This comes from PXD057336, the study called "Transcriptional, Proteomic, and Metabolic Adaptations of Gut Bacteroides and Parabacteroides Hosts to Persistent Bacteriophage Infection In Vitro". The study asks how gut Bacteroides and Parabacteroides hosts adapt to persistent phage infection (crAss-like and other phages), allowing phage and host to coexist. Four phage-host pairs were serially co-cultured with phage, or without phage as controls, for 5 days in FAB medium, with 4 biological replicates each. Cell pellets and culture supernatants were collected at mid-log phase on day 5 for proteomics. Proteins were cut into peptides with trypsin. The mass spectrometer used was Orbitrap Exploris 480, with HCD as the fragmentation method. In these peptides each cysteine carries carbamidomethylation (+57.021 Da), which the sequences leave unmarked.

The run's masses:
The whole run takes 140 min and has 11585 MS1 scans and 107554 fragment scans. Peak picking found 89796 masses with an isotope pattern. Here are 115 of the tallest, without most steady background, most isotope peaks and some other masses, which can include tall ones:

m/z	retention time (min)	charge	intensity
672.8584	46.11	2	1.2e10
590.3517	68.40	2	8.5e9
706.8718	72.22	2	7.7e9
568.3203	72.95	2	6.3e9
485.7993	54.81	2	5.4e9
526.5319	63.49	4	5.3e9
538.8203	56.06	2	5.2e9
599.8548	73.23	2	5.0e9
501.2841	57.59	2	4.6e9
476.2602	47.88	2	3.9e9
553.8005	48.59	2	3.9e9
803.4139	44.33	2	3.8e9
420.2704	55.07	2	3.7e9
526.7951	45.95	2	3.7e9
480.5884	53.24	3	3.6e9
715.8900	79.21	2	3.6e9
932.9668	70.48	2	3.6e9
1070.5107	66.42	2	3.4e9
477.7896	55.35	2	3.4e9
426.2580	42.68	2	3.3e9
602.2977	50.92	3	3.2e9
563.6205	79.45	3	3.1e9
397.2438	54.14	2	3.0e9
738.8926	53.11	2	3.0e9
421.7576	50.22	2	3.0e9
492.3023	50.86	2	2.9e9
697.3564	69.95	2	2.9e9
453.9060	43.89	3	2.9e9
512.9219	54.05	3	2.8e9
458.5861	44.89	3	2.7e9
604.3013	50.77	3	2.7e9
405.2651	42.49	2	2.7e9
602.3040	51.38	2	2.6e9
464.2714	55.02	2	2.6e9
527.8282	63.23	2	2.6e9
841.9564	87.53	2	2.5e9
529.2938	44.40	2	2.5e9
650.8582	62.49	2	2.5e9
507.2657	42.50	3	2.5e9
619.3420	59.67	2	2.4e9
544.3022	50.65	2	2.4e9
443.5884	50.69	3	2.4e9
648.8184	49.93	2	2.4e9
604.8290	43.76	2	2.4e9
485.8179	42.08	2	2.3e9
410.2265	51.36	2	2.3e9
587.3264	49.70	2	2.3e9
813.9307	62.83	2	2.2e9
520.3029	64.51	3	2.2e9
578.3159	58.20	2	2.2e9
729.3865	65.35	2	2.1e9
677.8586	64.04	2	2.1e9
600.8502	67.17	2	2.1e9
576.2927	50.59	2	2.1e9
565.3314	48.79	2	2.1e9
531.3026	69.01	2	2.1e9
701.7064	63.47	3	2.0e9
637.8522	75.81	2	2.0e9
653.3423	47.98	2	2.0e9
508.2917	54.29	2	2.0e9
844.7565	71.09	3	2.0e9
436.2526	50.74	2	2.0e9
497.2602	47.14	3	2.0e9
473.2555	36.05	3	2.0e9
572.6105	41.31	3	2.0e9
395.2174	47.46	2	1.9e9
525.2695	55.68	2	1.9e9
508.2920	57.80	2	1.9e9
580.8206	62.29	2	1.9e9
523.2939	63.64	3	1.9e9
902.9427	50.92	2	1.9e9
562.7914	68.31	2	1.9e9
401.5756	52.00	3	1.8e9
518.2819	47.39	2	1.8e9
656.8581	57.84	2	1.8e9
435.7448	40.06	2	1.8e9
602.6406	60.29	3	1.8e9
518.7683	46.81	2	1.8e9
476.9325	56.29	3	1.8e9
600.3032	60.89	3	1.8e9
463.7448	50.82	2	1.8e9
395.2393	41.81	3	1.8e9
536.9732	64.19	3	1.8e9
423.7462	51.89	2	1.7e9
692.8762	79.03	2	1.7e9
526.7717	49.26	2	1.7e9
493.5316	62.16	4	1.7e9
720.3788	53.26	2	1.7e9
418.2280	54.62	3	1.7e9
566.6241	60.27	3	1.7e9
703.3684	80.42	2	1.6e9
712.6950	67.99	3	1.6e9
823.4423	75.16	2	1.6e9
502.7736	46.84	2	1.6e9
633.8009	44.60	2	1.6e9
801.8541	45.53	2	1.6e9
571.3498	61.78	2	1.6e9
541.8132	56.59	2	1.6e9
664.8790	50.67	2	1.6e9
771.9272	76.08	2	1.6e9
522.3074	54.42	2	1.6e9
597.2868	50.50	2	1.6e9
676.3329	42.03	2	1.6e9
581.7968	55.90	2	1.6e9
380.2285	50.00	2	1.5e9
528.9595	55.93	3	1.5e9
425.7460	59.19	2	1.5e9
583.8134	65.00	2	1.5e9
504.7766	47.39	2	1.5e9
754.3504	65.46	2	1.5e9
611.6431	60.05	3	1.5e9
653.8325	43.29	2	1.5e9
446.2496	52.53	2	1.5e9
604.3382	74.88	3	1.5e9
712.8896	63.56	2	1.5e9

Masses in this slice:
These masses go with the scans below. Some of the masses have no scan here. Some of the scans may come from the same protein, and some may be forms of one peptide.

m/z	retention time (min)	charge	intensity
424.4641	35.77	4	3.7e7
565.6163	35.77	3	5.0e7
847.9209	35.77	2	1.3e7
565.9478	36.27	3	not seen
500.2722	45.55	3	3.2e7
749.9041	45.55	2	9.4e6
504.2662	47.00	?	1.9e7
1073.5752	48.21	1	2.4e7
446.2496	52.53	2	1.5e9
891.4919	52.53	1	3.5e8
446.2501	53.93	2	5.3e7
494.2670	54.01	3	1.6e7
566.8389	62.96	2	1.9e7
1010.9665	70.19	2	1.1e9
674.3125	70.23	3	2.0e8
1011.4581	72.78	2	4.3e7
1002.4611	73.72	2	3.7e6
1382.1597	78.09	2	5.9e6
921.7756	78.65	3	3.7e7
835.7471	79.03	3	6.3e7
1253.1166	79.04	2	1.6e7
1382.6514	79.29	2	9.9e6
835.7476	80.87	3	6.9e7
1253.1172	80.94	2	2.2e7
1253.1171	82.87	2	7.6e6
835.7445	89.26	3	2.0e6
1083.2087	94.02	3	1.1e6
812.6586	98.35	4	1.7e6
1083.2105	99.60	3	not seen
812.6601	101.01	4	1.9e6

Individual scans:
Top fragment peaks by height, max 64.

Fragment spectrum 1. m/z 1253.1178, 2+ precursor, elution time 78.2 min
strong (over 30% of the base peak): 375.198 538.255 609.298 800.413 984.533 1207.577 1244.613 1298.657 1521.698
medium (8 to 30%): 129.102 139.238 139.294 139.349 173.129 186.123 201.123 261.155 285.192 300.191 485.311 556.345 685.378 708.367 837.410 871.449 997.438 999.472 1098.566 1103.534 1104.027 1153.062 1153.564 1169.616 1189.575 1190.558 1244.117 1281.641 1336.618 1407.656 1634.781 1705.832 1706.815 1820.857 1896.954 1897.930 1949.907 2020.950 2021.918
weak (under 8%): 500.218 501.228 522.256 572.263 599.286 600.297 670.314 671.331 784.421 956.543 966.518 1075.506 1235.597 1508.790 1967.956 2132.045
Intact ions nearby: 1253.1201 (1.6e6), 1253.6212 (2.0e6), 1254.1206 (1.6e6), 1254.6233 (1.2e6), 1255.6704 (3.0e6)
Matches:
- SLVGKAEDAINAEPLCEVAYNNK (0.99)
Source protein: DUF4988 domain-containing protein (DWX27_08200, A0A412P9Z9, Bacteroides intestinalis)
Assigned peaks:
ion	m/z
y(1)-H2O	129.10
a(2)	173.13
internal-GK	186.12
b(2)	201.12
y(2)	261.16
internal-VGK	285.19
b(3)	300.19
y(3)	375.20
b(5)	485.31
internal-EPLC	500.22
y(4)	538.26
b(6)	556.35
internal-PLCEV	599.29
y(5)	609.30
y(6)	708.37
b(8)	800.41
y(7)	837.41
b(9)	871.45
a(10)	956.54
b(10)-H2O	966.52
b(10)	984.53
y(8)	997.44
b(11)	1098.57
y(20) 2+	1103.53
y(20) 2+ isotope	1104.03
y(21) 2+	1153.06
y(21) 2+ isotope	1153.56
b(12)	1169.62
y(10)-H2O	1189.58
y(10)-NH3	1190.56
y(10)	1207.58
parent-H2O 2+	1244.12
parent-NH3 2+	1244.61
b(13)-NH3	1281.64
b(13)	1298.66
y(11)	1336.62
y(12)	1407.66
b(15)	1508.79
y(13)	1521.70
y(14)	1634.78
y(15)	1705.83
y(16)	1820.86
b(18)	1896.95
y(17)	1949.91
b(19)	1967.96

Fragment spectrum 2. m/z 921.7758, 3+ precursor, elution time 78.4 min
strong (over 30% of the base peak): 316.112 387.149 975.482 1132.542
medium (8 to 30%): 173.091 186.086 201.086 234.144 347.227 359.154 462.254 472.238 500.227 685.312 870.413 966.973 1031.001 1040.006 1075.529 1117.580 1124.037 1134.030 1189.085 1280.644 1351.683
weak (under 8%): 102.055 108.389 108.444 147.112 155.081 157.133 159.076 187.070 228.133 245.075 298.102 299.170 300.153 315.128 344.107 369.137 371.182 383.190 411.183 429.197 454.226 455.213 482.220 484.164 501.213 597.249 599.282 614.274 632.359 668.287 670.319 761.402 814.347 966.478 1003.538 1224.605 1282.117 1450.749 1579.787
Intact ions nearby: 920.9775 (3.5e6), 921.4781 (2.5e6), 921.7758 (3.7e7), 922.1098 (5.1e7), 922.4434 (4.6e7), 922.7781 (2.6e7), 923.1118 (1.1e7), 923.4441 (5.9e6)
Matches:
- AEDAINAEPLCEVAYNNKEGIDLSK (0.99)
Source protein: DUF4988 domain-containing protein (DWX27_08200, A0A412P9Z9, Bacteroides intestinalis)
Assigned peaks:
ion	m/z
Imm-E	102.06
y(1)	147.11
internal-DA-CO	159.08
a(2)	173.09
internal-NA	186.09
internal-DA	187.07
b(2)	201.09
internal-IN	228.13
y(2)	234.14
internal-ED	245.08
b(3)-H2O	298.10
internal-AIN	299.17
internal-DAI	300.15
internal-NAE	315.13
b(3)	316.11
y(3)	347.23
a(4)	359.15
b(4)-H2O	369.14
b(4)	387.15
internal-EDAI	429.20
y(4)	462.25
b(5)-H2O	482.22
b(6)-NH3	597.25
internal-PLCEV	599.28
b(6)	614.27
y(6)	632.36
b(7)-NH3	668.29
internal-PLCEVA	670.32
b(7)	685.31
y(7)	761.40
b(8)	814.35
y(15) 2+	870.41
y(17)-H2O 2+	966.48
y(17)-NH3 2+	966.97
y(17) 2+	975.48
y(9)	1003.54
y(18)-H2O 2+	1031.00
y(18) 2+	1040.01
y(19) 2+	1075.53
y(10)	1117.58
y(20)-NH3 2+	1124.04
y(20) 2+	1132.54
y(21) 2+	1189.09
y(22) 2+	1224.61
y(11)	1280.64
y(23) 2+	1282.12
y(12)	1351.68
y(13)	1450.75
y(14)	1579.79

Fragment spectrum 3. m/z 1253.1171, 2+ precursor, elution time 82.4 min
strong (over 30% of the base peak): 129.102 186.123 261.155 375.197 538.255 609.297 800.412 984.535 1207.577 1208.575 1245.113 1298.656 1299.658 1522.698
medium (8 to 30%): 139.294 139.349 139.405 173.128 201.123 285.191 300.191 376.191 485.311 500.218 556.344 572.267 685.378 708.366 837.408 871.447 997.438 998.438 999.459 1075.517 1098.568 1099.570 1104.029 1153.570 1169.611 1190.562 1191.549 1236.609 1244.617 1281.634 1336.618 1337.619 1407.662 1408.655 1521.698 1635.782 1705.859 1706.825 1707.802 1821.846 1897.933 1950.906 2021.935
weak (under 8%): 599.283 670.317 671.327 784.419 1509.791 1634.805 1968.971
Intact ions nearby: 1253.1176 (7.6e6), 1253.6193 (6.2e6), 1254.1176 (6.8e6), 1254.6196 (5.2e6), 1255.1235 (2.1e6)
Same precursor as scan 1, but 4 min later. Shared peaks include scan 1's y(5), y(6), y(7), y(8), y(10), y(11), y(12) and y(13).
Matches:
- SLVGKAEDAINAEPLCEVAYNNK (0.99)
Source protein: DUF4988 domain-containing protein (DWX27_08200, A0A412P9Z9, Bacteroides intestinalis)
Assigned peaks:
ion	m/z
y(1)-H2O	129.10
a(2)	173.13
internal-GK	186.12
b(2)	201.12
y(2)	261.16
internal-VGK	285.19
b(3)	300.19
y(3)	375.20
b(5)	485.31
internal-EPLC	500.22
b(6)	556.34
internal-PLCEV	599.28
y(5)	609.30
internal-PLCEVA	670.32
y(6)	708.37
b(8)	800.41
y(7)	837.41
b(9)	871.45
b(10)	984.54
y(8)	997.44
y(8) isotope	998.44
b(11)	1098.57
b(11) isotope	1099.57
b(12)	1169.61
y(10)	1207.58
y(10) isotope	1208.58
b(13)-NH3	1281.63
b(13)	1298.66
b(13) isotope	1299.66
y(11)	1336.62
y(11) isotope	1337.62
y(12)	1407.66
y(13)	1521.70

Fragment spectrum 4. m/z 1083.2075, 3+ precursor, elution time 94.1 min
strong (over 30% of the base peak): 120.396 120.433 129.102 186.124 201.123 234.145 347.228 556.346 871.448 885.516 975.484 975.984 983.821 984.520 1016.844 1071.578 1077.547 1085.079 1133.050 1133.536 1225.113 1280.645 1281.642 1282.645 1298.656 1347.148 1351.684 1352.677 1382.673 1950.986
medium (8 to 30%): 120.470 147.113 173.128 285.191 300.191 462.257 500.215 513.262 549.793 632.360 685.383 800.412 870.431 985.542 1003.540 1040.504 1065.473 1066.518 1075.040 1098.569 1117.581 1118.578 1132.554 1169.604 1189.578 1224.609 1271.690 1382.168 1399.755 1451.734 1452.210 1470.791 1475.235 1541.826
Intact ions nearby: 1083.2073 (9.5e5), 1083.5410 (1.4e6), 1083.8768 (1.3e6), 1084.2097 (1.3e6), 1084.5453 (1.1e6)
Relative to scan 2, the neutral mass is about 484.30 Da heavier. The peaks in common include that scan's y(6), y(9), y(10), y(11), y(12), y(17) 2+, y(20) 2+ and y(22) 2+. Moved by the same mass: that scan's b(2) to 685.38 (b(7) here), b(3) to 800.41 (b(8) here), b(4) to 871.45 (b(9) here), b(6) to 1098.57 (b(11) here), b(7) to 1169.60 (b(12) here).
Matches:
- SLVGKAEDAINAEPLCEVAYNNKEGIDLSK (0.99)
Source protein: DUF4988 domain-containing protein (DWX27_08200, A0A412P9Z9, Bacteroides intestinalis)
Assigned peaks:
ion	m/z
y(1)-H2O	129.10
y(1)	147.11
a(2)	173.13
internal-GK	186.12
b(2)	201.12
y(2)	234.15
internal-VGK	285.19
b(3)	300.19
y(3)	347.23
y(4)	462.26
internal-EPLC	500.22
b(11) 2+	549.79
b(6)	556.35
y(6)	632.36
b(7)	685.38
b(8)	800.41
b(9)	871.45
y(17) 2+	975.48
b(19)-NH3 2+	975.98
y(9)	1003.54
y(19)-H2O 2+	1066.52
b(11)	1098.57
y(10)	1117.58
y(10) isotope	1118.58
y(20) 2+	1132.55
y(20) 2+ isotope	1133.05
b(12)	1169.60
y(22) 2+	1224.61
y(22) 2+ isotope	1225.11
y(11)	1280.65
y(11) isotope	1281.64
y(11) 2nd isotope	1282.65
b(13)	1298.66
y(12)	1351.68
y(12) isotope	1352.68
y(25) 2+	1382.17
y(25) 2+ isotope	1382.67

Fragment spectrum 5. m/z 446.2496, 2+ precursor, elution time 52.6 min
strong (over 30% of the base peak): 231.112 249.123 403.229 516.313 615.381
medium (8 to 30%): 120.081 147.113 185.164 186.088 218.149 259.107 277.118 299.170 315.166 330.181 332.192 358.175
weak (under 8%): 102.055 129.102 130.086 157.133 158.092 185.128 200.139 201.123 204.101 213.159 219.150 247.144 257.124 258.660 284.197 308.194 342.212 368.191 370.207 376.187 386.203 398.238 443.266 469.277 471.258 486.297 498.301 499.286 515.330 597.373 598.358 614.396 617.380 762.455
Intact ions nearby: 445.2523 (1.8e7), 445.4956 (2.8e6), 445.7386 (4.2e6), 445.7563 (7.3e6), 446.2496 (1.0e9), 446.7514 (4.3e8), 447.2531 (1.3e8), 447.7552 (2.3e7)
Matches:
- EFVLANAK (0.99)
Source protein: DUF4988 domain-containing protein (DWX27_08200, A0A412P9Z9, Bacteroides intestinalis)
Assigned peaks:
ion	m/z
a(1)	102.06
Imm-F	120.08
y(1)-H2O	129.10
y(1)-NH3	130.09
y(1)	147.11
internal-LA-CO	157.13
internal-AN-CO	158.09
internal-LA	185.13
internal-VL-CO	185.16
internal-AN	186.09
y(2)-H2O	200.14
y(2)-NH3	201.12
internal-VL	213.16
y(2)	218.15
internal-FV-CO	219.15
internal-FV	247.14
a(2)	249.12
internal-ANA	257.12
y(5) 2+	258.66
b(2)-H2O	259.11
b(2)	277.12
internal-VLA	284.20
internal-LAN	299.17
y(6) 2+	308.19
y(3)-NH3	315.17
y(3)	332.19
b(3)-H2O	358.18
internal-LANA	370.21
b(3)	376.19
y(4)-NH3	386.20
internal-VLAN	398.24
y(4)	403.23
b(4)-H2O	471.26
y(5)-NH3	499.29
y(5)	516.31
y(6)-NH3	598.36
y(6)	615.38
y(7)	762.46

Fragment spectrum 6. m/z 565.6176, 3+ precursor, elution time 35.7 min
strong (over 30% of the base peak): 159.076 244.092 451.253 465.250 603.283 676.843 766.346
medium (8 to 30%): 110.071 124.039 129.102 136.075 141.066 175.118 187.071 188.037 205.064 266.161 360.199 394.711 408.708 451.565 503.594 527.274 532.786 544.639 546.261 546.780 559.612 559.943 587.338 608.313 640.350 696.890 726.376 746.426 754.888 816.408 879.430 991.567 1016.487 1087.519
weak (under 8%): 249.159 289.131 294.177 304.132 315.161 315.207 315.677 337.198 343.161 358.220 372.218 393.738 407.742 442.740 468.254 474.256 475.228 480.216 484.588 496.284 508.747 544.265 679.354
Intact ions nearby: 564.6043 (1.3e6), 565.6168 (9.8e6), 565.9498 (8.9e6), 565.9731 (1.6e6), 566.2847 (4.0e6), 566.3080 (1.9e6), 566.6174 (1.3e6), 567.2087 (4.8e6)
Matches:
- DAGVHKAHLYGADNAR (0.99)
Source protein: DUF4988 domain-containing protein (DWX27_08200, A0A412P9Z9, Bacteroides intestinalis)
Assigned peaks:
ion	m/z
Imm-H	110.07
Imm-Y	136.08
a(2)	159.08
y(1)	175.12
b(2)	187.07
b(3)	244.09
internal-HK	266.16
internal-HKA	337.20
b(4)	343.16
y(3)	360.20
b(8) 2+	408.71
b(9) 2+	465.25
internal-HKAH	474.26
y(4)	475.23
b(5)	480.22
y(13) 3+	484.59
y(14) 3+	503.59
y(9) 2+	508.75
y(15) 3+	527.27
y(10) 2+	544.27
y(5)	546.26
b(10) 2+	546.78
parent-H2O 3+	559.61
parent-NH3 3+	559.94
y(6)	603.28
b(6)	608.31
y(12) 2+	676.84
b(7)	679.35
y(13) 2+	726.38
y(14) 2+	754.89
y(7)	766.35
b(8)	816.41
y(8)	879.43
y(9)	1016.49
y(10)	1087.52

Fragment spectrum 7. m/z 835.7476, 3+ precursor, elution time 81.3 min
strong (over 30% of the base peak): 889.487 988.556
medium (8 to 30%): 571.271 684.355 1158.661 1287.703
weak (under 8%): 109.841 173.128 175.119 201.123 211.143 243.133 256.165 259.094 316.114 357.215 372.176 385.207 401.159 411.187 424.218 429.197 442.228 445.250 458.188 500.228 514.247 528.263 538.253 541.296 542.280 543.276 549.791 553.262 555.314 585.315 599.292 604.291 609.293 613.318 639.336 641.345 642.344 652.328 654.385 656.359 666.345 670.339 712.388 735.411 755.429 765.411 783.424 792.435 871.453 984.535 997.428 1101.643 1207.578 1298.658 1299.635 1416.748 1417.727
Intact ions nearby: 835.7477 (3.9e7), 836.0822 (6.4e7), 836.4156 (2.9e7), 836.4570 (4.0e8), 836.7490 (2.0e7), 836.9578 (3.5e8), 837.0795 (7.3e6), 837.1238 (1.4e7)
The same neutral mass as scan 1, at another charge, but 3 min later. Recurring here: that scan's b(2), b(9), b(10), b(13), y(4), y(5), y(8) and y(10).
Matches:
- SLVGKAEDAINAEPLCEVAYNNK (0.90)
Source protein: DUF4988 domain-containing protein (DWX27_08200, A0A412P9Z9, Bacteroides intestinalis)
Assigned peaks:
ion	m/z
a(2)	173.13
b(2)	201.12
b(4)	357.22
y(4)	538.25
b(11) 2+	549.79
b(12) 2+	585.32
y(10) 2+	604.29
y(5)	609.29
b(9)	871.45
b(10)	984.54
y(8)	997.43
y(10)	1207.58
b(13)	1298.66

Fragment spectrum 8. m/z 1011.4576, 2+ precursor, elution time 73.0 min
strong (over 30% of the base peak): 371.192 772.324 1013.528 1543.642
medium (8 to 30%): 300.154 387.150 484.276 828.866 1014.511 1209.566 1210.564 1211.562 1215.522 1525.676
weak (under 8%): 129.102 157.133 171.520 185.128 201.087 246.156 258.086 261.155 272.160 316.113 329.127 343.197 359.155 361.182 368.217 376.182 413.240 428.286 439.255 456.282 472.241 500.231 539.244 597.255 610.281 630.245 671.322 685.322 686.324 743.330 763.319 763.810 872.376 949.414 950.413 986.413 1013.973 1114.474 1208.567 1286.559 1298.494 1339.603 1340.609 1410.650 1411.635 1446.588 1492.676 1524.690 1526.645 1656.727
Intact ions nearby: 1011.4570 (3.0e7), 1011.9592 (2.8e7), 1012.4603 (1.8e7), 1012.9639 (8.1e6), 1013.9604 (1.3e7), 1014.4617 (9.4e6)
Matches:
- AEDAINAEPLCEVAYN[Deamidated]NK (0.45)
- other (0.55)
Source protein: DUF4988 domain-containing protein (DWX27_08200, A0A412P9Z9, Bacteroides intestinalis), if the peptide is right
Assigned peaks:
ion	m/z
y(1)-H2O	129.10
b(2)	201.09
y(2)	261.16
b(3)	316.11
y(3)-NH3	359.16
y(3)	376.18
b(4)	387.15
a(5)	472.24
b(5)	500.23
y(4)	539.24
b(6)-NH3	597.26
y(5)	610.28
y(10)	1208.57

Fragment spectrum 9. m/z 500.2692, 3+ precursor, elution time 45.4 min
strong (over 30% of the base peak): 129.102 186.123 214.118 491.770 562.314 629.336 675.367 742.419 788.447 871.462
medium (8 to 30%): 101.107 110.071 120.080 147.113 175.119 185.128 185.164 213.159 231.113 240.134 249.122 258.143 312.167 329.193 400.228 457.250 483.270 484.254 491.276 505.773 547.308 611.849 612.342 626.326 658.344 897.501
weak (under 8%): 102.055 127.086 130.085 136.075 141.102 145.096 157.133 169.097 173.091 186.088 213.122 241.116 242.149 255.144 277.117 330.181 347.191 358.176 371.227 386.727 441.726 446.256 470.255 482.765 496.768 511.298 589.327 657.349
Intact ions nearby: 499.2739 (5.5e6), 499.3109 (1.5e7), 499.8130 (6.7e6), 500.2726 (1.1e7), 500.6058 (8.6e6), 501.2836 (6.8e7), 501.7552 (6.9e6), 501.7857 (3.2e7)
Relative to scan 5, this peptide measures about 607.30 Da heavier. Shared peaks include scan 5's b(2) and y(1). Shifted by that mass, divided by the ion's charge: that scan's y(5) 2+ to 562.31 (y(11) 2+ here), y(6) 2+ to 611.85 (y(12) 2+ here).
Matches:
- EFVLANAKDAGVHK (0.99)
Source protein: DUF4988 domain-containing protein (DWX27_08200, A0A412P9Z9, Bacteroides intestinalis)
Assigned peaks:
ion	m/z
Imm-K	101.11
a(1)	102.06
Imm-H	110.07
Imm-F	120.08
y(1)-H2O	129.10
y(1)-NH3	130.09
y(1)	147.11
a(2)	249.12
b(2)	277.12
b(3)-H2O	358.18
y(9) 2+	470.26
y(10)-H2O 2+	496.77
y(10) 2+	505.77
y(5)	511.30
y(11) 2+	562.31
y(12) 2+	611.85
y(6)	626.33

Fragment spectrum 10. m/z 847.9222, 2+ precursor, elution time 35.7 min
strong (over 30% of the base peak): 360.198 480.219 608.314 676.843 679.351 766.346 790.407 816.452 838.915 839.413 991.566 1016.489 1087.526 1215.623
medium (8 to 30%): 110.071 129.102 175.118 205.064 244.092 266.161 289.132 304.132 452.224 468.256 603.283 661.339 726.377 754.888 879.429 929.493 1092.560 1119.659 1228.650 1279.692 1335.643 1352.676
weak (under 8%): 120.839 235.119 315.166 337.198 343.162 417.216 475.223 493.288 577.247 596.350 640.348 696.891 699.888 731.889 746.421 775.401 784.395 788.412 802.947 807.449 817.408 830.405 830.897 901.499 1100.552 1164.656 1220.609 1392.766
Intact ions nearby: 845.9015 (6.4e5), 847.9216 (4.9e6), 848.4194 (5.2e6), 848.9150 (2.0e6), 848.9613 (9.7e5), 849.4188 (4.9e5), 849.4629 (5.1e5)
Same neutral mass as scan 6, in a different charge state and at about the same time. Recurring here: that scan's y(6), y(7), y(8), y(9), y(10), y(12) 2+, y(13) 2+ and y(14) 2+.
Matches:
- DAGVHKAHLYGADNAR (0.99)
Source protein: DUF4988 domain-containing protein (DWX27_08200, A0A412P9Z9, Bacteroides intestinalis)
Assigned peaks:
ion	m/z
Imm-H	110.07
y(1)	175.12
b(3)	244.09
internal-HK	266.16
a(4)	315.17
internal-HKA	337.20
b(4)	343.16
y(3)	360.20
a(5)	452.22
y(4)	475.22
b(5)	480.22
y(6)	603.28
b(6)	608.31
b(7)-H2O	661.34
y(12) 2+	676.84
b(7)	679.35
y(13) 2+	726.38
y(14) 2+	754.89
y(7)	766.35
y(15) 2+	790.41
parent-H2O 2+	838.92
parent-NH3 2+	839.41
y(8)	879.43
a(9)	901.50
b(9)	929.49
y(9)	1016.49
y(10)	1087.53
b(10)	1092.56
y(11)	1215.62
b(12)	1220.61
b(13)	1335.64
y(12)	1352.68
Likely co-fragmented peptide: GM[Oxidation]VLCKPGQIKPHSK, charge 2, m/z 848.46; its peaks: b(2) 205.06, b(3) 304.13, b(4) 417.22, y(4) 468.26, b(5) 577.25, y(5) 596.35, y(9) 991.57, b(10) 1100.55, y(10) 1119.66, b(11) 1228.65, y(11) 1279.69, y(12) 1392.77

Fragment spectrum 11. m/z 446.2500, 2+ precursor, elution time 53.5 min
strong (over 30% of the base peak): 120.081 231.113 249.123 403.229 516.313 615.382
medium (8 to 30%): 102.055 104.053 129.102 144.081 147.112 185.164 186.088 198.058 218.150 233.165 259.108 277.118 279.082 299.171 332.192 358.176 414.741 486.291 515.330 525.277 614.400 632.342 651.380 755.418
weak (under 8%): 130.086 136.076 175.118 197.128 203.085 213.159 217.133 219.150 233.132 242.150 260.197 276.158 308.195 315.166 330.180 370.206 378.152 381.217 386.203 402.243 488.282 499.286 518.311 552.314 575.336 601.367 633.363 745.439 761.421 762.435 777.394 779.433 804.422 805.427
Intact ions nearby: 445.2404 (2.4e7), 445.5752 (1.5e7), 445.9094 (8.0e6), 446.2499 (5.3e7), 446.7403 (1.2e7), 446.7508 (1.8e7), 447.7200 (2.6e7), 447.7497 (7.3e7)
Same precursor as scan 5. The peaks in common include that scan's b(2), y(1), y(2), y(3), y(4), y(5), y(6) and y(6) 2+.
Matches:
- EFVLANAK (0.99)
Source protein: DUF4988 domain-containing protein (DWX27_08200, A0A412P9Z9, Bacteroides intestinalis)
Assigned peaks:
ion	m/z
a(1)	102.06
Imm-F	120.08
y(1)-H2O	129.10
y(1)-NH3	130.09
y(1)	147.11
internal-VL-CO	185.16
internal-AN	186.09
internal-VL	213.16
y(2)	218.15
a(2)	249.12
b(2)-H2O	259.11
b(2)	277.12
internal-LAN	299.17
y(6) 2+	308.20
y(3)-NH3	315.17
y(3)	332.19
b(3)-H2O	358.18
internal-LANA	370.21
y(4)-NH3	386.20
y(4)	403.23
y(5)-NH3	499.29
y(5)	516.31
y(6)	615.38

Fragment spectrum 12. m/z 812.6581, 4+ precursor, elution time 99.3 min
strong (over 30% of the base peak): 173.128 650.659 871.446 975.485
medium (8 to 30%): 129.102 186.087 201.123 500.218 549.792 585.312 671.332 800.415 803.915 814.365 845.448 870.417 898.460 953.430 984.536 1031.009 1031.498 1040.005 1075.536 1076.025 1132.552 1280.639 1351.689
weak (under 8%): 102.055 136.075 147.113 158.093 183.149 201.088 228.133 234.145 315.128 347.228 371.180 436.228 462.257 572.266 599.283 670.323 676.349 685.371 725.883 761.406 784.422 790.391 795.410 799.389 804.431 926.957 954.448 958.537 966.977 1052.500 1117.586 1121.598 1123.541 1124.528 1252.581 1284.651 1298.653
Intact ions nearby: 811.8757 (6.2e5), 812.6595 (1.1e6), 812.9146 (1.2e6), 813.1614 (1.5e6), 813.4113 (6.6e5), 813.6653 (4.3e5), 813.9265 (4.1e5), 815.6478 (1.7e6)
Same neutral mass as scan 4, in a different charge state, but 5 min later. The peaks in common include that scan's y(2), y(3), y(4), y(10), y(11), y(12), y(17) 2+ and y(20) 2+.
Matches:
- SLVGKAEDAINAEPLCEVAYNNKEGIDLSK (0.99)
Source protein: DUF4988 domain-containing protein (DWX27_08200, A0A412P9Z9, Bacteroides intestinalis)
Assigned peaks:
ion	m/z
Imm-E	102.06
y(1)-H2O	129.10
Imm-Y	136.08
y(1)	147.11
internal-NA-CO	158.09
a(2)	173.13
internal-NA	186.09
internal-AE	201.09
b(2)	201.12
internal-IN	228.13
y(2)	234.15
internal-NAE	315.13
y(3)	347.23
b(9) 2+	436.23
y(4)	462.26
internal-EPLC	500.22
b(11) 2+	549.79
b(12) 2+	585.31
internal-PLCEV	599.28
y(17) 3+	650.66
internal-PLCEVA	670.32
y(12) 2+	676.35
y(13) 2+	725.88
y(7)	761.41
y(14) 2+	790.39
b(8)	800.42
y(15) 2+	870.42
b(9)	871.45
y(16) 2+	926.96
y(17)-NH3 2+	966.98
y(17) 2+	975.49
b(10)	984.54
y(18)-H2O 2+	1031.01
y(18)-NH3 2+	1031.50
y(18) 2+	1040.01
y(19) 2+	1075.54
y(10)	1117.59
y(20)-H2O 2+	1123.54
y(20) 2+	1132.55
y(11)	1280.64
b(13)	1298.65
y(12)	1351.69

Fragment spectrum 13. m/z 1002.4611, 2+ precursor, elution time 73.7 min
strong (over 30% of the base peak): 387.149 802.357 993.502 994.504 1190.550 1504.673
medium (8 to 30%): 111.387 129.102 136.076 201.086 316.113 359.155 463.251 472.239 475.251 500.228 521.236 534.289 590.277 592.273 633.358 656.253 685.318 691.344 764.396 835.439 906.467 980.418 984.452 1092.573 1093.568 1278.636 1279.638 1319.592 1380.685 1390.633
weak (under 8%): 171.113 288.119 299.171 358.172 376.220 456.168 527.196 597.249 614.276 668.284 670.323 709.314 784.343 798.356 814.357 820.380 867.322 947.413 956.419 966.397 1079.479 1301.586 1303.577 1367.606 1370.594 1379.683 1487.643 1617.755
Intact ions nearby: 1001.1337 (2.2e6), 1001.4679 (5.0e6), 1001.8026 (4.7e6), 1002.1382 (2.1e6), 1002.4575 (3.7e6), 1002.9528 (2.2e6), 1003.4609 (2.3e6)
Matches:
- AEDAINAEPLCEVAYN[Ammonia-loss]NK (0.35)
- AEDAINAEPLCEVAYNN[Ammonia-loss]K (0.35)
- other (0.30)
Source protein: DUF4988 domain-containing protein (DWX27_08200, A0A412P9Z9, Bacteroides intestinalis), if the peptide is right
Assigned peaks (best match):
ion	m/z
y(1)-H2O	129.10
Imm-Y	136.08
internal-VA	171.11
b(2)	201.09
a(3)	288.12
internal-AIN	299.17
b(3)	316.11
y(3)	358.17
a(4)	359.16
b(4)	387.15
a(5)	472.24
b(5)	500.23
y(4)	521.24
y(5)	592.27
b(6)-NH3	597.25
b(6)	614.28
b(7)-NH3	668.28
internal-PLCEVA	670.32
b(7)	685.32
y(6)	691.34
b(8)	814.36
y(7)	820.38
y(8)	980.42
y(10)	1190.55
y(11)-H2O	1301.59
y(11)	1319.59
y(12)	1390.63
y(13)-NH3	1487.64
y(13)	1504.67
y(14)	1617.76

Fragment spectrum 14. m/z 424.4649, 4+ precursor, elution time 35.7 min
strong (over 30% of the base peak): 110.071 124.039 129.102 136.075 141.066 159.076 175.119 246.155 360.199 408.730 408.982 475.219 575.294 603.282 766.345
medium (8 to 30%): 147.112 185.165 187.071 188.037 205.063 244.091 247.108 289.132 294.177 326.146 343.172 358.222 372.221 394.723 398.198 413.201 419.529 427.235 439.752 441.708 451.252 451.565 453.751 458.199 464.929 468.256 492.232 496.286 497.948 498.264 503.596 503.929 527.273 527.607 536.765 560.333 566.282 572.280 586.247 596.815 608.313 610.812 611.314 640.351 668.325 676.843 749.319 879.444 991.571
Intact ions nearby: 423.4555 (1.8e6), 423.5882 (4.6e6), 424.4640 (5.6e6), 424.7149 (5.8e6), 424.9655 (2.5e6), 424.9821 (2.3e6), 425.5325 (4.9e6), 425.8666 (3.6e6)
Same neutral mass as scan 6, at another charge and at about the same time. Recurring here: that scan's y(1), y(3), y(4), y(6), y(7), y(12) 2+, y(14) 3+ and y(15) 3+.
Matches:
- DAGVHKAHLYGADNAR (0.99)
Source protein: DUF4988 domain-containing protein (DWX27_08200, A0A412P9Z9, Bacteroides intestinalis)
Assigned peaks:
ion	m/z
Imm-H	110.07
Imm-Y	136.08
a(2)	159.08
y(1)	175.12
b(2)	187.07
b(3)	244.09
y(2)	246.16
y(3)-NH3	343.17
y(3)	360.20
y(12) 3+	451.57
y(4)-NH3	458.20
y(4)	475.22
y(14) 3+	503.60
y(14) 3+ isotope	503.93
y(15) 3+	527.27
y(15) 3+ isotope	527.61
b(11)-H2O 2+	566.28
b(11) 2+	575.29
y(6)	603.28
b(6)	608.31
b(12) 2+	610.81
b(12) 2+ isotope	611.31
b(13) 2+	668.33
y(12) 2+	676.84
y(7)-NH3	749.32
y(7)	766.35

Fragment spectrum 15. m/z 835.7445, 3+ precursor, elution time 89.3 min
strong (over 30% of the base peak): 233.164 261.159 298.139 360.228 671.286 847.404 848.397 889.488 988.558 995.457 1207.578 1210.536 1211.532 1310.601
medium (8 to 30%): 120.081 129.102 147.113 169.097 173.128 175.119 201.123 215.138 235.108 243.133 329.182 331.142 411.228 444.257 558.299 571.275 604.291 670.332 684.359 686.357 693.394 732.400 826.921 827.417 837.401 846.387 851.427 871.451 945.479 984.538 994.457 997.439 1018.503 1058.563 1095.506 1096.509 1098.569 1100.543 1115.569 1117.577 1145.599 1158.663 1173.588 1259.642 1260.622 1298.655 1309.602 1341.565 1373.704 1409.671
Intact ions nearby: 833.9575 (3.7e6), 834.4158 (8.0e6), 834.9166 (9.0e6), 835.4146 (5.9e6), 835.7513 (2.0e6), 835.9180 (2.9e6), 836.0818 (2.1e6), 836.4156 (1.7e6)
Same neutral mass as scan 3, at another charge, but 7 min later. Shared peaks include that scan's b(2), b(9), b(10), b(11), b(13), y(8) and y(10).
Matches:
- SLVGKAEDAINAEPLCEVAYNNK (0.90)
Source protein: DUF4988 domain-containing protein (DWX27_08200, A0A412P9Z9, Bacteroides intestinalis)
Assigned peaks:
ion	m/z
y(1)-H2O	129.10
y(1)	147.11
a(2)	173.13
b(2)	201.12
y(10) 2+	604.29
b(9)	871.45
b(10)	984.54
y(8)	997.44
b(11)	1098.57
y(10)	1207.58
b(13)	1298.66
Likely co-fragmented peptide: LFVVDTFCGANPATR, charge 2, m/z 834.41; its peaks: y(1) 175.12, b(2) 261.16, b(3) 360.23, y(4) 444.26, y(5) 558.30, y(7) 686.36, y(8) 846.39

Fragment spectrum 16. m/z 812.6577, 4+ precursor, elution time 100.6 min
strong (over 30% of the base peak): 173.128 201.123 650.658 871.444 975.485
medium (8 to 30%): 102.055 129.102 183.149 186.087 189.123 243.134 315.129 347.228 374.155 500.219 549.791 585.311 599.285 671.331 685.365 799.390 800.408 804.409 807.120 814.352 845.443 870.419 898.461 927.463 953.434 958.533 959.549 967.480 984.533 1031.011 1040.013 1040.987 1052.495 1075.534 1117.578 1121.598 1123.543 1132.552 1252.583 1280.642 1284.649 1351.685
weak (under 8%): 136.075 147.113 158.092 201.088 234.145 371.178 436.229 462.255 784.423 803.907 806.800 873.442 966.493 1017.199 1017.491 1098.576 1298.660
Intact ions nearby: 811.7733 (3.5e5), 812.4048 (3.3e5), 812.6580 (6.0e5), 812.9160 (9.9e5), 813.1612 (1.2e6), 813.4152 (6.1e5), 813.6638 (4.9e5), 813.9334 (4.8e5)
Same neutral mass as scan 4, in a different charge state, but 7 min later. Shared peaks include that scan's y(2), y(3), y(4), y(10), y(11), y(12), y(17) 2+ and y(20) 2+.
Matches:
- SLVGKAEDAINAEPLCEVAYNNKEGIDLSK (0.99)
Source protein: DUF4988 domain-containing protein (DWX27_08200, A0A412P9Z9, Bacteroides intestinalis)
Assigned peaks:
ion	m/z
Imm-E	102.06
y(1)-H2O	129.10
Imm-Y	136.08
y(1)	147.11
internal-NA-CO	158.09
a(2)	173.13
internal-NA	186.09
internal-AE	201.09
b(2)	201.12
y(2)	234.15
internal-NAE	315.13
y(3)	347.23
b(9) 2+	436.23
y(4)	462.26
internal-EPLC	500.22
b(11) 2+	549.79
b(12) 2+	585.31
internal-PLCEV	599.29
y(17) 3+	650.66
b(8)	800.41
y(15) 2+	870.42
b(9)	871.44
y(17) 2+	975.49
b(10)	984.53
y(18) 2+	1040.01
y(19) 2+	1075.53
b(11)	1098.58
y(10)	1117.58
y(20)-H2O 2+	1123.54
y(20) 2+	1132.55
y(11)	1280.64
b(13)	1298.66
y(12)	1351.69

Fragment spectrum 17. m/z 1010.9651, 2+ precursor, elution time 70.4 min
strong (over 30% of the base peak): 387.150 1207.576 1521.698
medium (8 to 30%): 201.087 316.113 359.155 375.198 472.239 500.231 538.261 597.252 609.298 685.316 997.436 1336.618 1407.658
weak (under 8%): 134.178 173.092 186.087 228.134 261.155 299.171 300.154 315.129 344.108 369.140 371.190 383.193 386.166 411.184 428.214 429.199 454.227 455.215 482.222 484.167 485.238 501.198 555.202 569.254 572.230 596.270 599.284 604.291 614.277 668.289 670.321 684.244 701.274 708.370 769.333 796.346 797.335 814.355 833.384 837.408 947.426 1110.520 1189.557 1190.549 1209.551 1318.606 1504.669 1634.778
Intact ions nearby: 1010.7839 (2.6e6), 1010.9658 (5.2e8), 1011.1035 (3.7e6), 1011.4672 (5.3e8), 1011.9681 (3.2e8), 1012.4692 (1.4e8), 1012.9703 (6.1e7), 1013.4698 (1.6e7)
Compared with scan 15, this peptide measures about 484.30 Da lighter. Recurring here: that scan's y(8), y(10) and y(10) 2+. Shifted by that mass: that scan's b(9) to 387.15 (b(4) here), b(10) to 500.23 (b(5) here), b(11) to 614.28 (b(6) here), b(13) to 814.36 (b(8) here).
Matches:
- AEDAINAEPLCEVAYNNK (0.99)
Source protein: DUF4988 domain-containing protein (DWX27_08200, A0A412P9Z9, Bacteroides intestinalis)
Assigned peaks:
ion	m/z
a(2)	173.09
internal-NA	186.09
b(2)	201.09
internal-IN	228.13
y(2)	261.16
internal-AIN	299.17
internal-DAI	300.15
internal-NAE	315.13
b(3)	316.11
a(4)	359.16
b(4)-H2O	369.14
y(3)	375.20
b(4)	387.15
internal-INAE	428.21
internal-EDAI	429.20
a(5)	472.24
b(5)-H2O	482.22
b(5)	500.23
y(4)	538.26
b(6)-H2O	596.27
b(6)-NH3	597.25
internal-PLCEV	599.28
y(10) 2+	604.29
y(5)	609.30
b(6)	614.28
b(7)-NH3	668.29
internal-PLCEVA	670.32
b(7)	685.32
y(6)	708.37
b(8)-H2O	796.35
b(8)-NH3	797.34
b(8)	814.36
y(7)	837.41
y(8)	997.44
y(9)	1110.52
y(10)-H2O	1189.56
y(10)-NH3	1190.55
y(10)	1207.58
y(11)-H2O	1318.61
y(11)	1336.62
y(12)	1407.66
y(13)-NH3	1504.67
y(13)	1521.70
y(14)	1634.78

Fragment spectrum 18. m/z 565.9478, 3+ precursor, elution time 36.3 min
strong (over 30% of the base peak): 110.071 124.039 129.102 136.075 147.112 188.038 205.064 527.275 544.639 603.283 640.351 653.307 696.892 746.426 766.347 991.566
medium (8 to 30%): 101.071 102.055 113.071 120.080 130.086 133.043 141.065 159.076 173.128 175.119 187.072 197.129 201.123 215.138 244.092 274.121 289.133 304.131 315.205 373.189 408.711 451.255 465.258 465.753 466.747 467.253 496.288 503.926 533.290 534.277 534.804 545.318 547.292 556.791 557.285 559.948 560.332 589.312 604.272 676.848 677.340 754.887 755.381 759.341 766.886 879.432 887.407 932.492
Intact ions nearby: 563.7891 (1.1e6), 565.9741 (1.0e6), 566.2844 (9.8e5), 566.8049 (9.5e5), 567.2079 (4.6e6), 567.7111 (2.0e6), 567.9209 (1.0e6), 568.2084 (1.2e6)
Matches:
- DAGVHKAHLYGADNAR picked at isotope +1 (0.90)
Source protein: DUF4988 domain-containing protein (DWX27_08200, A0A412P9Z9, Bacteroides intestinalis)
Assigned peaks:
ion	m/z
Imm-H	110.07
Imm-Y	136.08
a(2)	159.08
y(1)	175.12
b(2)	187.07
b(3)	244.09
b(8) 2+	408.71
b(9) 2+	465.26
y(15) 3+	527.28
parent-NH3 3+	559.95
y(6)	603.28
y(12) 2+	676.85
y(14) 2+	754.89
y(7)	766.35
y(8)	879.43

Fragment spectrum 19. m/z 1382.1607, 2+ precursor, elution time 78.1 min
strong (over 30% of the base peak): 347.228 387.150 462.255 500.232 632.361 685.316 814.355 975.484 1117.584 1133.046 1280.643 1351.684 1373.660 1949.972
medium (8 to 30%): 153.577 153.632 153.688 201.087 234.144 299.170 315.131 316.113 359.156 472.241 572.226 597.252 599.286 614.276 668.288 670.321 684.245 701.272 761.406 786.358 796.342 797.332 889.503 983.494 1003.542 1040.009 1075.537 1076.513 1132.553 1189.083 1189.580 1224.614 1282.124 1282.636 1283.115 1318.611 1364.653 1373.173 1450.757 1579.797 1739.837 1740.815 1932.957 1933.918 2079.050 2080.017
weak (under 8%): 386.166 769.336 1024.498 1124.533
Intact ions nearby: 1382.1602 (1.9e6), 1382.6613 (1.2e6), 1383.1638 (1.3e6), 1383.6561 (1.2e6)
The same neutral mass as scan 2, in a different charge state and at about the same time. Shared peaks include that scan's y(14), y(17) 2+, y(18) 2+, y(19) 2+, y(20) 2+, y(21) 2+, y(22) 2+ and y(23) 2+.
Matches:
- AEDAINAEPLCEVAYNNKEGIDLSK (0.99)
Source protein: DUF4988 domain-containing protein (DWX27_08200, A0A412P9Z9, Bacteroides intestinalis)
Assigned peaks:
ion	m/z
b(2)	201.09
y(2)	234.14
internal-AIN	299.17
internal-NAE	315.13
b(3)	316.11
y(3)	347.23
a(4)	359.16
b(4)	387.15
y(4)	462.26
a(5)	472.24
b(5)	500.23
b(6)-NH3	597.25
internal-PLCEV	599.29
b(6)	614.28
y(6)	632.36
b(7)-NH3	668.29
internal-PLCEVA	670.32
b(7)	685.32
y(7)	761.41
a(8)	786.36
b(8)-H2O	796.34
b(8)-NH3	797.33
b(8)	814.36
y(8)	889.50
y(17) 2+	975.48
y(9)	1003.54
b(10)	1024.50
y(18) 2+	1040.01
y(19) 2+	1075.54
y(10)	1117.58
y(20) 2+	1132.55
y(20) 2+ isotope	1133.05
y(21) 2+	1189.08
y(21) 2+ isotope	1189.58
y(22) 2+	1224.61
y(11)	1280.64
y(23) 2+	1282.12
y(23) 2+ isotope	1282.64
y(12)	1351.68
parent-H2O 2+	1373.17
parent-NH3 2+	1373.66
y(13)	1450.76
y(14)	1579.80
y(15)	1739.84
y(17)-NH3	1932.96
y(17)	1949.97

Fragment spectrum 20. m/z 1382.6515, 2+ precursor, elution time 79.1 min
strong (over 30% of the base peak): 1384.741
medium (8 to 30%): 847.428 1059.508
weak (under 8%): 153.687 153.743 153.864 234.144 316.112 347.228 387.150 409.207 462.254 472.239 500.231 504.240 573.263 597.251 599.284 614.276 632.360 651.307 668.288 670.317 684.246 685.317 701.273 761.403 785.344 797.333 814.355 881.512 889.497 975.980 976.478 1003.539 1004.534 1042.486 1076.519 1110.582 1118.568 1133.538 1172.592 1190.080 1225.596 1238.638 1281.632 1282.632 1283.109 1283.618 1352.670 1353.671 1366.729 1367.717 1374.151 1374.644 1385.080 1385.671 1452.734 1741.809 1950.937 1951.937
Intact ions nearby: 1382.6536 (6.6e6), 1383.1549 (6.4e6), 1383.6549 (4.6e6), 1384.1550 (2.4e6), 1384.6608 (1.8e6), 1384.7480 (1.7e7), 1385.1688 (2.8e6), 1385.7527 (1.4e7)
Against scan 19, the neutral mass is about 0.98 Da heavier. Recurring here: scan 19's b(8), y(2), y(3), y(4), y(6), y(7), y(8) and y(9). Shifted by that mass, divided by the ion's charge: that scan's y(10) to 1118.57, y(11) to 1281.63, y(12) to 1352.67, y(17) to 1950.94, y(17) 2+ to 975.98.
Matches:
- AEDAINAEPLCEVAYN[Deamidated]NKEGIDLSK (0.75)
- AEDAINAEPLCEVAYNN[Deamidated]KEGIDLSK (0.20)
Source protein: DUF4988 domain-containing protein (DWX27_08200, A0A412P9Z9, Bacteroides intestinalis)
Assigned peaks (best match):
ion	m/z
y(2)	234.14
b(3)	316.11
y(3)	347.23
b(4)	387.15
y(4)	462.25
a(5)	472.24
b(5)	500.23
b(6)-NH3	597.25
internal-PLCEV	599.28
b(6)	614.28
y(6)	632.36
b(7)-NH3	668.29
internal-PLCEVA	670.32
b(7)	685.32
y(7)	761.40
b(8)-NH3	797.33
b(8)	814.36
y(8)	889.50
y(17) 2+	975.98
y(9)	1003.54
y(9) isotope	1004.53
y(10)	1118.57
y(11)	1281.63
y(11) isotope	1282.63
y(12)	1352.67
y(12) isotope	1353.67
y(17)	1950.94

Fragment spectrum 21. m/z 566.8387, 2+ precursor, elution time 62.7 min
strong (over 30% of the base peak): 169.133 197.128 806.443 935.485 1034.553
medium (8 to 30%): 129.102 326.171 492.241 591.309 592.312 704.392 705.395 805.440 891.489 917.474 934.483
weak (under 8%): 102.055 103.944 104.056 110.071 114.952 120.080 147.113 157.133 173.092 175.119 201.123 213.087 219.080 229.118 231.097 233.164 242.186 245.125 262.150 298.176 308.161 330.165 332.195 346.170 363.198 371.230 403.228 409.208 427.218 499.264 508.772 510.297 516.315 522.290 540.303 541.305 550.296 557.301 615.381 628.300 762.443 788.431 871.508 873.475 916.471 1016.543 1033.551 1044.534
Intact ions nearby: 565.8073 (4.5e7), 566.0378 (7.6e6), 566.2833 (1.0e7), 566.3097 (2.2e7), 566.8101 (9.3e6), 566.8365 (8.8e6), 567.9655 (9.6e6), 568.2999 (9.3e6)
Relative to scan 11, the neutral mass is about 241.18 Da heavier. Recurring here: scan 11's y(1), y(3), y(4), y(5) and y(6).
Matches:
- LKEFVLANAK (0.90)
Source protein: DUF4988 domain-containing protein (DWX27_08200, A0A412P9Z9, Bacteroides intestinalis)
Assigned peaks:
ion	m/z
Imm-E	102.06
Imm-F	120.08
y(1)-H2O	129.10
y(1)	147.11
y(2)-NH3	201.12
b(2)	242.19
y(3)	332.20
b(3)	371.23
y(4)	403.23
y(9) 2+	510.30
y(5)	516.32
y(6)	615.38
y(7)	762.44
y(8)-H2O	873.48
y(8)	891.49

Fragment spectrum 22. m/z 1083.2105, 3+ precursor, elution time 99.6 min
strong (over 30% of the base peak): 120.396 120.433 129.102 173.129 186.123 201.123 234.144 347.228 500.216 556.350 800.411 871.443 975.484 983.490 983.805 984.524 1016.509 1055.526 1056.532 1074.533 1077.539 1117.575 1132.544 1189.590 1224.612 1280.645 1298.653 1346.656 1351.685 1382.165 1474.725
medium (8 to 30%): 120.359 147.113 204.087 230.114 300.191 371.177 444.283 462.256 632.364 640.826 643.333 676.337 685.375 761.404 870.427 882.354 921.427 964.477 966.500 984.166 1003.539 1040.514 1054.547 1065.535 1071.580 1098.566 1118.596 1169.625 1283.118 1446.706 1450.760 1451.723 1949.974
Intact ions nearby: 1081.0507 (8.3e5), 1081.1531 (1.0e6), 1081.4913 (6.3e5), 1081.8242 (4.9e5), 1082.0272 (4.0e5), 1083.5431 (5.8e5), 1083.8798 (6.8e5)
The same neutral mass as scan 12, at another charge and at about the same time. Shared peaks include that scan's y(7), y(10), y(11), y(12), y(12) 2+, y(15) 2+, y(17) 2+ and y(20) 2+.
Matches:
- SLVGKAEDAINAEPLCEVAYNNKEGIDLSK (0.99)
Source protein: DUF4988 domain-containing protein (DWX27_08200, A0A412P9Z9, Bacteroides intestinalis)
Assigned peaks:
ion	m/z
y(1)-H2O	129.10
y(1)	147.11
a(2)	173.13
internal-GK	186.12
b(2)	201.12
y(2)	234.14
b(3)	300.19
y(3)	347.23
internal-PLC	371.18
y(4)	462.26
internal-EPLC	500.22
b(6)	556.35
y(6)	632.36
y(11) 2+	640.83
y(12) 2+	676.34
b(7)	685.38
y(7)	761.40
b(8)	800.41
y(15) 2+	870.43
b(9)	871.44
y(17) 2+	975.48
b(10)	984.52
y(9)	1003.54
y(28) 3+	1016.51
parent-NH3 3+	1077.54
b(11)	1098.57
y(10)	1117.58
y(20) 2+	1132.54
b(12)	1169.63
y(22) 2+	1224.61
y(11)	1280.65
b(13)	1298.65
y(24) 2+	1346.66
y(12)	1351.69
y(25) 2+	1382.17
y(13)	1450.76
y(27) 2+	1474.73
y(17)	1949.97

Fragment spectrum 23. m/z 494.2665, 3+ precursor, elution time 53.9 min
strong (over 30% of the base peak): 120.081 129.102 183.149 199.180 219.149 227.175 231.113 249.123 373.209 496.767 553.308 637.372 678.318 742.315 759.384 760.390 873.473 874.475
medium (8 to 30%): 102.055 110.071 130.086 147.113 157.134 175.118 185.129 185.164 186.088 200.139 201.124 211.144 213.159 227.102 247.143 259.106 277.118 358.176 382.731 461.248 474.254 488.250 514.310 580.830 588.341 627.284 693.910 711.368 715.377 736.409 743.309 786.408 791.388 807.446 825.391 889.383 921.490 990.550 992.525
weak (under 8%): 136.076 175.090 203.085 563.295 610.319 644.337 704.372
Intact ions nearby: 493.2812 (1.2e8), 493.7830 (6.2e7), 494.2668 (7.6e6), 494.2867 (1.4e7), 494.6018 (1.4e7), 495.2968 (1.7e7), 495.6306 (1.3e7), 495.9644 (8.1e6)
Against scan 9, the neutral mass is about 18.01 Da lighter. Shared peaks include that scan's b(2) and y(1). Moved by the same mass, divided by the ion's charge: scan 9's y(9) 2+ to 461.25, y(10) 2+ to 496.77, y(11) 2+ to 553.31.
Matches:
- EFVLANAKD[Dehydrated]AGVHK (0.80)
- other (0.20)
Source protein: DUF4988 domain-containing protein (DWX27_08200, A0A412P9Z9, Bacteroides intestinalis), if the peptide is right
Assigned peaks:
ion	m/z
a(1)	102.06
Imm-H	110.07
Imm-F	120.08
y(1)-H2O	129.10
y(1)-NH3	130.09
y(1)	147.11
a(2)	249.12
b(2)-H2O	259.11
b(2)	277.12
b(3)-H2O	358.18
y(9) 2+	461.25
y(10)-NH3 2+	488.25
y(10) 2+	496.77
y(11) 2+	553.31
y(7)	736.41
y(8)	807.45
b(8)	873.47
y(9)	921.49
y(10)	992.53

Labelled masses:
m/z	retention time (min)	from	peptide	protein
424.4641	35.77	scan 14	DAGVHKAHLYGADNAR	DUF4988 domain-containing protein (A0A412P9Z9)
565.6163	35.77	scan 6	DAGVHKAHLYGADNAR	DUF4988 domain-containing protein (A0A412P9Z9)
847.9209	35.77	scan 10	DAGVHKAHLYGADNAR	DUF4988 domain-containing protein (A0A412P9Z9)
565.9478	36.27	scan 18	DAGVHKAHLYGADNAR picked at isotope +1	DUF4988 domain-containing protein (A0A412P9Z9)
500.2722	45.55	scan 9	EFVLANAKDAGVHK	DUF4988 domain-containing protein (A0A412P9Z9)
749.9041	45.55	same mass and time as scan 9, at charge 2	EFVLANAKDAGVHK	DUF4988 domain-containing protein (A0A412P9Z9)
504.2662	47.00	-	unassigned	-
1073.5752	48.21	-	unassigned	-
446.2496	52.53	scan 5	EFVLANAK	DUF4988 domain-containing protein (A0A412P9Z9)
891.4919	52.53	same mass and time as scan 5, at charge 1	EFVLANAK	DUF4988 domain-containing protein (A0A412P9Z9)
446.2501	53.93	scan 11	EFVLANAK	DUF4988 domain-containing protein (A0A412P9Z9)
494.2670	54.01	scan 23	EFVLANAKD[Dehydrated]AGVHK (uncertain)	DUF4988 domain-containing protein (A0A412P9Z9), if the peptide is right
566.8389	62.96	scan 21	LKEFVLANAK	DUF4988 domain-containing protein (A0A412P9Z9)
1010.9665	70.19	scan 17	AEDAINAEPLCEVAYNNK	DUF4988 domain-containing protein (A0A412P9Z9)
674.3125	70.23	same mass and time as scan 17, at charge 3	AEDAINAEPLCEVAYNNK	DUF4988 domain-containing protein (A0A412P9Z9)
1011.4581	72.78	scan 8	AEDAINAEPLCEVAYN[Deamidated]NK (only a guess)	DUF4988 domain-containing protein (A0A412P9Z9), if the peptide is right
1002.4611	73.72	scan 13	AEDAINAEPLCEVAYN[Ammonia-loss]NK (only a guess)	DUF4988 domain-containing protein (A0A412P9Z9), if the peptide is right
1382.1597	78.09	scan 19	AEDAINAEPLCEVAYNNKEGIDLSK	DUF4988 domain-containing protein (A0A412P9Z9)
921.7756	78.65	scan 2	AEDAINAEPLCEVAYNNKEGIDLSK	DUF4988 domain-containing protein (A0A412P9Z9)
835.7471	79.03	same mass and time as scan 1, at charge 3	SLVGKAEDAINAEPLCEVAYNNK	DUF4988 domain-containing protein (A0A412P9Z9)
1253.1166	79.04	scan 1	SLVGKAEDAINAEPLCEVAYNNK	DUF4988 domain-containing protein (A0A412P9Z9)
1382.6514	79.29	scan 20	AEDAINAEPLCEVAYN[Deamidated]NKEGIDLSK (site uncertain)	DUF4988 domain-containing protein (A0A412P9Z9)
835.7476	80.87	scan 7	SLVGKAEDAINAEPLCEVAYNNK	DUF4988 domain-containing protein (A0A412P9Z9)
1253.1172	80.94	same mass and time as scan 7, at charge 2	SLVGKAEDAINAEPLCEVAYNNK	DUF4988 domain-containing protein (A0A412P9Z9)
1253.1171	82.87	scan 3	SLVGKAEDAINAEPLCEVAYNNK	DUF4988 domain-containing protein (A0A412P9Z9)
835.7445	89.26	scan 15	SLVGKAEDAINAEPLCEVAYNNK	DUF4988 domain-containing protein (A0A412P9Z9)
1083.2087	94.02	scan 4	SLVGKAEDAINAEPLCEVAYNNKEGIDLSK	DUF4988 domain-containing protein (A0A412P9Z9)
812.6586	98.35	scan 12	SLVGKAEDAINAEPLCEVAYNNKEGIDLSK	DUF4988 domain-containing protein (A0A412P9Z9)
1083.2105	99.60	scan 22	SLVGKAEDAINAEPLCEVAYNNKEGIDLSK	DUF4988 domain-containing protein (A0A412P9Z9)
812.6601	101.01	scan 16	SLVGKAEDAINAEPLCEVAYNNKEGIDLSK	DUF4988 domain-containing protein (A0A412P9Z9)

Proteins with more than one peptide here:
- Scans 1, 2, 3, 4, 5, 6, 7, 9, 10, 11, 12, 14, 15, 16, 17, 18, 19, 20, 21 and 22: 8 peptides of DUF4988 domain-containing protein (DWX27_08200, A0A412P9Z9, Bacteroides intestinalis). These scans cover residues 344-399 of its 963 residues. Scans 8, 13 and 23 may belong here too.